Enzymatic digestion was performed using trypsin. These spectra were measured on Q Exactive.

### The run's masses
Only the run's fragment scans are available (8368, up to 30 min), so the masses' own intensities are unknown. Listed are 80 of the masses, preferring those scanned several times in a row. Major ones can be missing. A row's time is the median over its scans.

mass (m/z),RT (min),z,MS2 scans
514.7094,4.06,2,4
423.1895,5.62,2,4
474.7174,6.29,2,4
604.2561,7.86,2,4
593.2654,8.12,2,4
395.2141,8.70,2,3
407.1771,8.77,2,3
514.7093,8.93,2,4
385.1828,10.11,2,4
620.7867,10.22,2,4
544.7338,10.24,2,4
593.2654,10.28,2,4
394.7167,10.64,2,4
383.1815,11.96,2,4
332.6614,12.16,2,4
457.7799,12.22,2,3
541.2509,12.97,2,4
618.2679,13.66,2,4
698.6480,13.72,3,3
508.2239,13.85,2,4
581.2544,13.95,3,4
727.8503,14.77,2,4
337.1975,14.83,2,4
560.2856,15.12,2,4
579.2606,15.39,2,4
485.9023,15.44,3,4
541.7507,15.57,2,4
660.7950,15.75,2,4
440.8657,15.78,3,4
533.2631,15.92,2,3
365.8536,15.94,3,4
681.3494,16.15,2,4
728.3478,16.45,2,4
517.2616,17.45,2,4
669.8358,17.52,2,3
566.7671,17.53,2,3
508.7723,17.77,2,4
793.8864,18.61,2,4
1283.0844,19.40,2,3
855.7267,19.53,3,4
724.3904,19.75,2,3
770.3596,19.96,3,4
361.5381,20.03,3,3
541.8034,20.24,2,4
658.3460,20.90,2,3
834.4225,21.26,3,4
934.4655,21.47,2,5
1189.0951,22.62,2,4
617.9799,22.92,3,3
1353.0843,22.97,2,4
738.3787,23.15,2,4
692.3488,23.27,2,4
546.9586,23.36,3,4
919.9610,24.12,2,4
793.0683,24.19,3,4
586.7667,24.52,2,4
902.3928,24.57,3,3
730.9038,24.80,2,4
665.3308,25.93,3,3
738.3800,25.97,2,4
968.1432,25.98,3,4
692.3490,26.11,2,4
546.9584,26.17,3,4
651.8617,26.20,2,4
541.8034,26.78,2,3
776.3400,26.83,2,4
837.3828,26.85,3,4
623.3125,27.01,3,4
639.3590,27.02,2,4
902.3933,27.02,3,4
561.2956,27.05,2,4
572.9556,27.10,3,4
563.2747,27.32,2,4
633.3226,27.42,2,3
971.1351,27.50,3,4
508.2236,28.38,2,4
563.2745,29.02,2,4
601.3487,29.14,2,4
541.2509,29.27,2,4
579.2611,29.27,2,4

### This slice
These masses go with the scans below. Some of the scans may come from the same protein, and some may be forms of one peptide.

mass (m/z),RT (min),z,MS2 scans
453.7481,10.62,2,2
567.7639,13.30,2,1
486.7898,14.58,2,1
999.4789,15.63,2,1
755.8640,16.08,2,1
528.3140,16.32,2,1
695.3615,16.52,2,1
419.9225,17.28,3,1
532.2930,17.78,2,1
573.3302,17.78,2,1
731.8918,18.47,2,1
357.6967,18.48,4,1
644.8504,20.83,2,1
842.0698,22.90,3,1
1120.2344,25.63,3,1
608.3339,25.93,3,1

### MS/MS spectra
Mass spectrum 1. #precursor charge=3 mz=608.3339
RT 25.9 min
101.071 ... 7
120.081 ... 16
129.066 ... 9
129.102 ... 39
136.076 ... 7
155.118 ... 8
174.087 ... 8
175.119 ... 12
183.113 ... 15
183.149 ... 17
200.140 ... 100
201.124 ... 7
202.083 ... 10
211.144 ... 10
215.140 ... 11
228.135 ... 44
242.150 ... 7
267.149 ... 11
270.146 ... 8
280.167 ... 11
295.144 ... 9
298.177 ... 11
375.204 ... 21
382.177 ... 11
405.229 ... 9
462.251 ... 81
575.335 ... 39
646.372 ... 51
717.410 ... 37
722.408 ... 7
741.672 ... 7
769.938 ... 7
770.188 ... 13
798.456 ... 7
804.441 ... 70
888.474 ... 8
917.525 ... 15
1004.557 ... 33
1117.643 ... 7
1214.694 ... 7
Hits:
1. NIFFSPLSLSAALGMVR - very strong, 99%
Peak identities: {"200.14": "a2", "462.25": "y4", "804.44": "y8", "646.37": "y6", "228.14": "b2", "575.34": "y5", "717.41": "y7", "1004.56": "y10", "375.20": "b3", "183.15": "int(PL-CO)", "120.08": "Imm-F", "183.11": "int(LS-H2O)", "917.53": "y9", "175.12": "y1", "298.18": "int(SPL)", "267.15": "int(FF-CO)", "382.18": "int(FFS)", "280.17": "int(SPL-H2O)", "211.14": "int(PL)", "405.23": "y3", "295.14": "int(FF)", "1214.69": "y12", "201.12": "int(LS)", "242.15": "int(ALG)", "1117.64": "y11"}

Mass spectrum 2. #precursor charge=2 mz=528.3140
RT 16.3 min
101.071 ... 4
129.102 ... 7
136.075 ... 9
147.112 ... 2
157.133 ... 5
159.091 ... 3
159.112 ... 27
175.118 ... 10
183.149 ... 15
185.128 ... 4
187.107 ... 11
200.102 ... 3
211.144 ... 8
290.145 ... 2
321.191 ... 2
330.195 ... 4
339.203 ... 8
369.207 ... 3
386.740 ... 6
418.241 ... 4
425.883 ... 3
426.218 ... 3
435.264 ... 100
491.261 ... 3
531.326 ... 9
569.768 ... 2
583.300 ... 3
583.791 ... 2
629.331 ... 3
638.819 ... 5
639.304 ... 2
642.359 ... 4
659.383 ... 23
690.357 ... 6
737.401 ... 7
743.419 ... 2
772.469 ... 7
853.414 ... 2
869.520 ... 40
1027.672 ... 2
Hits:
1. SVPIQIKDR - very strong, 99%
Peak identities: {"435.26": "y7(2+)", "869.52": "y7", "159.11": "a2", "659.38": "y5", "183.15": "int(PI-CO)", "187.11": "b2", "175.12": "y1", "531.33": "y4", "211.14": "int(PI)", "339.20": "int(PIQ)", "772.47": "y6", "386.74": "y6(2+)", "101.07": "Imm-Q", "330.20": "y5(2+)", "418.24": "y3", "642.36": "y5-NH3", "321.19": "y5-H2O(2+)", "290.15": "y2"}

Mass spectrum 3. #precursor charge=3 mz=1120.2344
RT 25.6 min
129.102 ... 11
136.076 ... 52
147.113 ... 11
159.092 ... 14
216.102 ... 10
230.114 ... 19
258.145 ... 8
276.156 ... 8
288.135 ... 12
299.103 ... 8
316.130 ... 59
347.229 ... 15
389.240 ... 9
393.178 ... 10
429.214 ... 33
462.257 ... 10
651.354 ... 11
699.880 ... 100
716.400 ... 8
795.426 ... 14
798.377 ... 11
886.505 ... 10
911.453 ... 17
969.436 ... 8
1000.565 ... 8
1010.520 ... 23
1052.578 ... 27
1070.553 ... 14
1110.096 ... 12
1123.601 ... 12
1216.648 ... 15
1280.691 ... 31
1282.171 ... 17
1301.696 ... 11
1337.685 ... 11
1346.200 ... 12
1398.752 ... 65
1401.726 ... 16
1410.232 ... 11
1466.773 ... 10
Hits:
1. TQYPILGLLYDDYEYIPPGSETQTIVIEK - strong, 90%
Peak identities: {"699.88": "y13(2+)", "1398.75": "y13", "136.08": "Imm-Y", "230.11": "b2", "1301.70": "y12", "651.35": "y12(2+)", "129.10": "y1-H2O", "147.11": "y1", "393.18": "b3", "886.51": "b8", "389.24": "y3", "716.40": "b6", "258.15": "y2-H2O", "276.16": "y2"}

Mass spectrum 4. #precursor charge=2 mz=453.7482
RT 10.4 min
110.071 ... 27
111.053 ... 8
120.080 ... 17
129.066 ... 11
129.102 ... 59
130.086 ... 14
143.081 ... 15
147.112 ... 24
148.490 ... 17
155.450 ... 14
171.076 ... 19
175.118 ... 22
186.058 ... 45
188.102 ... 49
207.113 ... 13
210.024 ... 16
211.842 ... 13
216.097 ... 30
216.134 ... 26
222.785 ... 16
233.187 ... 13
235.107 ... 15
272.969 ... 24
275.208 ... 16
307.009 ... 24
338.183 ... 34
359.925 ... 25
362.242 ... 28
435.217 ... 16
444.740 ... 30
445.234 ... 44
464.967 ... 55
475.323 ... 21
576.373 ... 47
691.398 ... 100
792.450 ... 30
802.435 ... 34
Hits:
1. NTDTLSKK - very strong, 99%
Peak identities: {"691.40": "y6", "129.10": "y1-H2O", "188.10": "a2", "576.37": "y5", "445.23": "prec-NH3(2+)", "792.45": "y7", "216.10": "b2", "444.74": "prec-H2O(2+)", "362.24": "y3", "216.13": "int(SK)", "147.11": "y1", "475.32": "y4", "275.21": "y2", "130.09": "y1-NH3"}

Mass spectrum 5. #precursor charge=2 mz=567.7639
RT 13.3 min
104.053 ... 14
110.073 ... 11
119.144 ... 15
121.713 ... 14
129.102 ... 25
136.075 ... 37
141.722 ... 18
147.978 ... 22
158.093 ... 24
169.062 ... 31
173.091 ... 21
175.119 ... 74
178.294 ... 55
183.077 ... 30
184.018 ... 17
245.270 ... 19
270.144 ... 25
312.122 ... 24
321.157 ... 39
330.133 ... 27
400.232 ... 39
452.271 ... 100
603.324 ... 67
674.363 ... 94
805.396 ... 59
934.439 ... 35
Hits:
1. EAEMAQNSVR - very strong, 99%
Peak identities: {"674.36": "y6", "175.12": "y1", "603.32": "y5", "805.40": "y7", "934.44": "y8", "183.08": "b2-H2O", "330.13": "b3", "158.09": "y1-NH3", "312.12": "b3-H2O", "173.09": "a2", "104.05": "Imm-M"}

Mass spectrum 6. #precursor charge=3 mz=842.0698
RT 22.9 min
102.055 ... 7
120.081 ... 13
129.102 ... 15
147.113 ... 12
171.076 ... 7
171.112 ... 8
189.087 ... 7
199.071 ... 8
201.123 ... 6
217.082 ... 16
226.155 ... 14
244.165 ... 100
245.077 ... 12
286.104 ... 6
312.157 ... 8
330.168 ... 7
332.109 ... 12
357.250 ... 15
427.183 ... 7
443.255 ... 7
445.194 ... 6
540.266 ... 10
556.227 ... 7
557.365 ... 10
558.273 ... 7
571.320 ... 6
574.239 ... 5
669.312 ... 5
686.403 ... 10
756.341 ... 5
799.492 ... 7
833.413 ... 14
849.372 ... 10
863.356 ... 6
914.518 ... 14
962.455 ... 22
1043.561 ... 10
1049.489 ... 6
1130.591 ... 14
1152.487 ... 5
Hits:
1. IGGSKQDFESTDESEDIESLIPK - very strong, 99%
Peak identities: {"244.17": "y2", "962.46": "b9", "217.08": "int(ES)", "129.10": "y1-H2O", "357.25": "y3", "833.41": "b8", "1130.59": "y10", "914.52": "y8", "226.16": "y2-H2O", "120.08": "Imm-F", "245.08": "int(DE)", "147.11": "y1", "332.11": "int(DES)", "557.37": "y5", "1043.56": "y9", "686.40": "y6", "312.16": "int(IES-H2O)", "171.11": "b2", "199.07": "int(ES-H2O)", "102.06": "Imm-E", "171.08": "int(ST-H2O)", "799.49": "y7", "330.17": "int(IES)", "189.09": "int(ST)", "1049.49": "b10", "201.12": "int(SL)", "863.36": "b16(2+)", "445.19": "int(SEDI)", "571.32": "b6"}

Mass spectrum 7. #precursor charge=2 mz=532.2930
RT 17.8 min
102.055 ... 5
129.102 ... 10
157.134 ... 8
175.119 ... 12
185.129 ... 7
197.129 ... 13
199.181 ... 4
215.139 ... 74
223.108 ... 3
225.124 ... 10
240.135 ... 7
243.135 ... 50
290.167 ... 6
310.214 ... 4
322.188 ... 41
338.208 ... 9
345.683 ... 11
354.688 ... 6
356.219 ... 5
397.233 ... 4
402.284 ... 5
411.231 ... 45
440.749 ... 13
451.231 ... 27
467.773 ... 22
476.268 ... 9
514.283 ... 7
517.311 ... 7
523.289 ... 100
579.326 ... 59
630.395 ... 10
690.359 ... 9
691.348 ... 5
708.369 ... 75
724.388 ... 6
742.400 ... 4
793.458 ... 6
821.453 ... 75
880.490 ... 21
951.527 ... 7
Hits:
1. ELLEKEFR - very strong, 99%
Peak identities: {"523.29": "prec-H2O(2+)", "708.37": "y5", "821.45": "y6", "215.14": "a2", "579.33": "y4", "243.14": "b2", "411.23": "y6(2+)", "322.19": "y2", "451.23": "y3", "467.77": "y7(2+)", "175.12": "y1", "345.68": "y5-H2O(2+)", "225.12": "b2-H2O", "338.21": "b3-H2O", "690.36": "y5-H2O", "724.39": "b6-H2O", "290.17": "y4(2+)", "354.69": "y5(2+)", "356.22": "b3", "691.35": "y5-NH3", "102.06": "a1", "742.40": "b6"}
Further peaks fit a co-eluting peptide: LASYLDKVR (2+), giving b2 185.13, y3 402.28, y4 517.31, y5 630.40, y6 793.46, y7 880.49, y8 951.53

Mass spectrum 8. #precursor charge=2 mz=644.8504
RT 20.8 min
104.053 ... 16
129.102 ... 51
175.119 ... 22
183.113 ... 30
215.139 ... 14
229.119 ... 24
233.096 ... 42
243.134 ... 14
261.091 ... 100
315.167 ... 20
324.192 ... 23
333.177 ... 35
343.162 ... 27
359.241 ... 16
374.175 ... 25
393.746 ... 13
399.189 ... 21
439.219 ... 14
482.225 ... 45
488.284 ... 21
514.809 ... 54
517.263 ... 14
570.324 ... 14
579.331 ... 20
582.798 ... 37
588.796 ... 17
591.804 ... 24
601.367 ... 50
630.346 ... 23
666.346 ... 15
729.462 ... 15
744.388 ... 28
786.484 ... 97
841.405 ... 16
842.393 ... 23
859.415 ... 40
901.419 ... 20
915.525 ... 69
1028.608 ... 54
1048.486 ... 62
Hits:
1. MELEGKLEALR - very strong, 99%
Peak identities: {"261.09": "b2", "786.48": "y7", "915.53": "y8", "514.81": "y9(2+)", "1028.61": "y9", "601.37": "y5", "233.10": "a2", "374.18": "b3", "175.12": "y1", "488.28": "y4", "315.17": "int(EGK)", "579.33": "y10(2+)", "359.24": "y3", "104.05": "Imm-M", "729.46": "y6", "570.32": "y10-H2O(2+)", "215.14": "int(EL-CO)", "243.13": "int(EL)", "393.75": "y7(2+)"}

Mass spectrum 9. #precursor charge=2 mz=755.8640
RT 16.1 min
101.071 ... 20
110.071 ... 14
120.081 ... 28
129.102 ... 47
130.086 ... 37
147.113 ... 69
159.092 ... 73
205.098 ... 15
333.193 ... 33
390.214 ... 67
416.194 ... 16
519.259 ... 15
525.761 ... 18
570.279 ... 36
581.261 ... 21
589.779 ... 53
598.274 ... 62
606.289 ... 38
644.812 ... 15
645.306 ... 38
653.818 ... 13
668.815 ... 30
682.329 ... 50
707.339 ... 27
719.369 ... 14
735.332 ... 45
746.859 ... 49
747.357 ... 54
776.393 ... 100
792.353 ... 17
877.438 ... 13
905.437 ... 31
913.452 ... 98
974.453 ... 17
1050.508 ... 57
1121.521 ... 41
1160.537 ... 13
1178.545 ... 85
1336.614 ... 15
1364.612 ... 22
Hits:
1. FGQGAHHGLSEGWK - very strong, 99%
Peak identities: {"776.39": "y7", "913.45": "y8", "1178.55": "b12", "159.09": "Imm-W", "147.11": "y1", "390.21": "y3", "598.27": "b6", "1050.51": "y9", "747.36": "prec-NH3(2+)", "682.33": "y13(2+)", "746.86": "prec-H2O(2+)", "129.10": "y1-H2O", "735.33": "b7", "1121.52": "b11", "606.29": "y5", "645.31": "y12-NH3(2+)", "130.09": "y1-NH3", "570.28": "a6", "333.19": "y2", "905.44": "b9", "120.08": "Imm-F", "707.34": "a7", "1364.61": "b13", "581.26": "b12-NH3(2+)", "101.07": "Imm-Q", "525.76": "y9(2+)", "792.35": "b8", "974.45": "b10-H2O", "1336.61": "a13", "205.10": "b2", "644.81": "y12-H2O(2+)", "519.26": "y4", "719.37": "y6", "110.07": "Imm-H", "877.44": "a9", "653.82": "y12(2+)"}

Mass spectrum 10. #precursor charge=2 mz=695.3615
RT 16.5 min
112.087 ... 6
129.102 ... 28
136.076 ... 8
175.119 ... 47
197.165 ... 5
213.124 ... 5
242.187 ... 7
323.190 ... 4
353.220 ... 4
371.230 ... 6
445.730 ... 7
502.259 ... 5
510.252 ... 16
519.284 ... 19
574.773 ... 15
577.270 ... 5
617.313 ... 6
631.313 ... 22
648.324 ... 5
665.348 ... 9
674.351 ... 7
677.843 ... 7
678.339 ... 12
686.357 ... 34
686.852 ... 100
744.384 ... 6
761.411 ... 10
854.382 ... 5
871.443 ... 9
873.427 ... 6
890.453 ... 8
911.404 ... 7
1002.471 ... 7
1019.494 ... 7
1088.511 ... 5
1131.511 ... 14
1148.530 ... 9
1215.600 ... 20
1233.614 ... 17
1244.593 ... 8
Hits:
1. KLEEELEGMRR - very strong, 99%
Peak identities: {"686.85": "prec-NH3(2+)", "175.12": "y1", "686.36": "prec-H2O(2+)", "631.31": "y10(2+)", "1215.60": "b10", "519.28": "y4", "510.25": "y8(2+)", "574.77": "y9(2+)", "1131.51": "y9-NH3", "761.41": "y6", "871.44": "b7", "1148.53": "y9", "1244.59": "y10-NH3", "890.45": "y7", "1002.47": "y8-NH3", "1019.49": "y8", "445.73": "y7(2+)", "242.19": "b2", "873.43": "y7-NH3", "744.38": "y6-NH3", "112.09": "Imm-R-NH3", "371.23": "b3", "502.26": "y4-NH3", "648.32": "y5", "353.22": "b3-H2O"}

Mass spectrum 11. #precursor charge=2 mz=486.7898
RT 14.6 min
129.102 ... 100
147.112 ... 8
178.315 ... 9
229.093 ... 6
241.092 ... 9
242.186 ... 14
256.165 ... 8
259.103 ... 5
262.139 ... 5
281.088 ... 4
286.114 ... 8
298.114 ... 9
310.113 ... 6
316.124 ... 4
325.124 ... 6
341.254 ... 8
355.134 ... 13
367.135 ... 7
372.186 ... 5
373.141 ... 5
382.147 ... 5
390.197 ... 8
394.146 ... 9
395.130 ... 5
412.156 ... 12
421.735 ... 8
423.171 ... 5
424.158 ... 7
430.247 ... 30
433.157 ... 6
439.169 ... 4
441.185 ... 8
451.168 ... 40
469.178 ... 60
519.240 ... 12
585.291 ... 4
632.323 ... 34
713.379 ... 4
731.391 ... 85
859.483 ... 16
Hits:
1. IKVLEQDK - very strong, 99%
Peak identities: {"129.10": "y1-H2O", "731.39": "y6", "632.32": "y5", "430.25": "y7(2+)", "859.48": "y7", "242.19": "b2", "519.24": "y4", "390.20": "y3", "341.25": "b3", "147.11": "y1", "421.74": "y7-NH3(2+)", "372.19": "y3-H2O", "262.14": "y2", "713.38": "y6-H2O"}

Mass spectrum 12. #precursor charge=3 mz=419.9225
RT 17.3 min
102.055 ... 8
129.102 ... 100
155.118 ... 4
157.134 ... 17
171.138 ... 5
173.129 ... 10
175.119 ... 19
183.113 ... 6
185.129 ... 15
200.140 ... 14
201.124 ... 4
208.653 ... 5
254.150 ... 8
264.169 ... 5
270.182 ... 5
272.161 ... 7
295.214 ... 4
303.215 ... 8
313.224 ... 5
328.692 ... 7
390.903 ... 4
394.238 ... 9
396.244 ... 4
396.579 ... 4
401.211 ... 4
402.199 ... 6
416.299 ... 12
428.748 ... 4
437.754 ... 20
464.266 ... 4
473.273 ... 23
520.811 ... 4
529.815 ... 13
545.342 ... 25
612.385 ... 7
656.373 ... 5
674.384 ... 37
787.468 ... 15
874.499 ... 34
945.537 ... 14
Hits:
1. AKLASLEELKR - very strong, 99%
Peak identities: {"674.38": "y5", "874.50": "y7", "545.34": "y4", "473.27": "y8(2+)", "437.75": "y7(2+)", "175.12": "y1", "157.13": "int(LA-CO)", "787.47": "y6", "185.13": "int(LA)", "945.54": "y8", "200.14": "b2", "529.82": "y9(2+)", "416.30": "y3", "173.13": "int(SL-CO)", "394.24": "y6(2+)", "303.22": "y2", "254.15": "int(LAS-H2O)", "102.06": "Imm-E", "272.16": "int(LAS)", "328.69": "y5-H2O(2+)", "183.11": "b2-NH3", "656.37": "y5-H2O", "313.22": "b3", "208.65": "y3(2+)", "264.17": "y4-H2O(2+)", "428.75": "y7-H2O(2+)", "396.58": "y10(3+) iso1", "464.27": "y8-H2O(2+)", "520.81": "y9-H2O(2+)", "201.12": "int(SL)", "295.21": "b3-H2O", "396.24": "y10(3+)"}

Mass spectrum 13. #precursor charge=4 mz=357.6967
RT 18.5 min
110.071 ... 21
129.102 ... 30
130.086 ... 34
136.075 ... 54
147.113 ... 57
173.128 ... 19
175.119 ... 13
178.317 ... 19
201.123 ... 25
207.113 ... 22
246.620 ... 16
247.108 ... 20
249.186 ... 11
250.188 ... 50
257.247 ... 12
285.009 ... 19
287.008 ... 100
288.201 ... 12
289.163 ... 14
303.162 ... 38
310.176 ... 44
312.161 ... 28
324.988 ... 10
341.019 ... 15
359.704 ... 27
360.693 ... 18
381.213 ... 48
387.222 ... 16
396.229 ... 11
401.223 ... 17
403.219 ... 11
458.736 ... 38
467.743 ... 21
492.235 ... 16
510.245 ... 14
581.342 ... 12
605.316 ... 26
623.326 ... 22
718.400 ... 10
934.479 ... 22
Hits:
1. ESHRLPVDIAYK - very strong, 99%
Peak identities: {"147.11": "y1", "136.08": "Imm-Y", "381.21": "y3", "310.18": "y2", "303.16": "b5-H2O(2+)", "458.74": "b8-H2O(2+)", "130.09": "y1-NH3", "129.10": "y1-H2O", "312.16": "b5(2+)", "605.32": "b5-H2O", "623.33": "b5", "934.48": "b8", "110.07": "Imm-H", "467.74": "b8(2+)", "247.11": "b4-NH3(2+)", "360.69": "b6(2+)", "401.22": "b7-H2O(2+)", "492.24": "b4-H2O", "246.62": "b4-H2O(2+)", "510.25": "b4", "403.22": "y7(2+)"}

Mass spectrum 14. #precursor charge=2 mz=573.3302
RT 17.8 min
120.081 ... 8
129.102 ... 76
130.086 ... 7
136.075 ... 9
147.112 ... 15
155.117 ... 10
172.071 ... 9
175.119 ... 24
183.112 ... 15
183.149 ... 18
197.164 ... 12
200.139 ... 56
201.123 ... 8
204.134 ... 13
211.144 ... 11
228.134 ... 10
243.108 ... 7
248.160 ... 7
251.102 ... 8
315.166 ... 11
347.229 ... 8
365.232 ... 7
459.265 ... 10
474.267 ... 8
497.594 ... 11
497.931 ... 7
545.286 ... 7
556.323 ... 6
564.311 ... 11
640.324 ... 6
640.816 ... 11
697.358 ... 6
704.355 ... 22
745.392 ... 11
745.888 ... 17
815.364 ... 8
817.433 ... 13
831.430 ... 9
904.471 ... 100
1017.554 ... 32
Hits:
1. KISITEGIER - very strong, 99%
Peak identities: {"904.47": "y8", "1017.55": "y9", "175.12": "y1", "704.36": "y6", "817.43": "y7", "474.27": "y4"}

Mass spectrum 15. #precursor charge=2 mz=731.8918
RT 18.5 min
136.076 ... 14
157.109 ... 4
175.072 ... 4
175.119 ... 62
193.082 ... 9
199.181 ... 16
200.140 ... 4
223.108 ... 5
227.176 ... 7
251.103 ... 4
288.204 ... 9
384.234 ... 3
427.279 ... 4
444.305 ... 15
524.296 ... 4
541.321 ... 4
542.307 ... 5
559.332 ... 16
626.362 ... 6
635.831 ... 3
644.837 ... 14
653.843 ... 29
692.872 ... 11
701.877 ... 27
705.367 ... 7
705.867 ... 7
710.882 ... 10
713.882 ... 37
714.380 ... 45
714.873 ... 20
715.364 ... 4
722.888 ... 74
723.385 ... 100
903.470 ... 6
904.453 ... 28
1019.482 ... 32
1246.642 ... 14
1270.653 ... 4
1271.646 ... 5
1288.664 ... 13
Hits:
1. NLRLEYDDLRR - very strong, 99%
Peak identities: {"723.39": "prec-NH3(2+)", "722.89": "prec-H2O(2+)", "175.12": "y1", "1019.48": "b8", "904.45": "b7", "559.33": "y4", "444.31": "y3", "644.84": "b10(2+)", "136.08": "Imm-Y", "1288.66": "b10", "626.36": "b5", "1271.65": "b10-NH3", "542.31": "y4-NH3", "1270.65": "b10-H2O", "541.32": "y4-H2O", "427.28": "y3-NH3", "200.14": "a2", "157.11": "y1-H2O", "384.23": "b3", "635.83": "b10-H2O(2+)"}

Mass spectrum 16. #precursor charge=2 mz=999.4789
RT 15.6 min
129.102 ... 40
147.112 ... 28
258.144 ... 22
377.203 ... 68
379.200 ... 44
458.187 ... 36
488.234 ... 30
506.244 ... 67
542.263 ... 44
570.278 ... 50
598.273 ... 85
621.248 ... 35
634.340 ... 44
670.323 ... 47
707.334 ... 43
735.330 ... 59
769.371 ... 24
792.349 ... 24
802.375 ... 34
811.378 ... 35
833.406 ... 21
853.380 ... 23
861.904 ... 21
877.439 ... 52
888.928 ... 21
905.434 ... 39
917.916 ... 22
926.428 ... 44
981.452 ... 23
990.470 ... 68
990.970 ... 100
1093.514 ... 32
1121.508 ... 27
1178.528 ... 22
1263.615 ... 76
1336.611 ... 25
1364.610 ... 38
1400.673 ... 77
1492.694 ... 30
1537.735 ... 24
Relative to scan 9, this peptide measures about 487.23 Da heavier. Recurring here: scan 9's b6, b7, b8, b9, b11, b12, b13 and y1. Moved by the same mass: scan 9's y3 to 877.44 (y7 here), y5 to 1093.51 (y9 here), y7 to 1263.62 (y11 here), y8 to 1400.67 (y12 here), y9 to 1537.74 (y13 here).
Hits:
1. FGQGAHHGLSEGWKETEK - very strong, 99%
Peak identities: {"990.97": "prec-NH3(2+)", "598.27": "b6", "1400.67": "y12", "1263.62": "y11", "377.20": "y3", "990.47": "prec-H2O(2+)", "506.24": "y4", "735.33": "b7", "877.44": "y7", "570.28": "a6", "634.34": "y5", "926.43": "b17(2+)", "707.33": "a7", "129.10": "y1-H2O", "905.43": "b9", "1364.61": "b13", "811.38": "b15(2+)", "802.38": "b15-H2O(2+)", "1093.51": "y9", "1492.69": "b14", "488.23": "y4-H2O", "147.11": "y1", "1121.51": "b11", "1336.61": "a13", "769.37": "y13(2+)", "1537.74": "y13", "792.35": "b8", "853.38": "b16-NH3(2+)", "1178.53": "b12", "917.92": "b17-NH3(2+)", "258.14": "y2-H2O", "861.90": "b16(2+)", "833.41": "y15(2+)"}

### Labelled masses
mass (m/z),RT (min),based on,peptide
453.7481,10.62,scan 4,NTDTLSKK
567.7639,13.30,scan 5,EAEMAQNSVR
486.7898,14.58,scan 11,IKVLEQDK
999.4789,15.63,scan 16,FGQGAHHGLSEGWKETEK
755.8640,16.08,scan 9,FGQGAHHGLSEGWK
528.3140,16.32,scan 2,SVPIQIKDR
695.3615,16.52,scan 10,KLEEELEGMRR
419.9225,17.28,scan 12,AKLASLEELKR
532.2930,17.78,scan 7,ELLEKEFR
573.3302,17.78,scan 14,KISITEGIER
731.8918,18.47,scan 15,NLRLEYDDLRR
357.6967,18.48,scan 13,ESHRLPVDIAYK
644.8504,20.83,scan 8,MELEGKLEALR
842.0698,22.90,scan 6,IGGSKQDFESTDESEDIESLIPK
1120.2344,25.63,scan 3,TQYPILGLLYDDYEYIPPGSETQTIVIEK
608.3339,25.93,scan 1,NIFFSPLSLSAALGMVR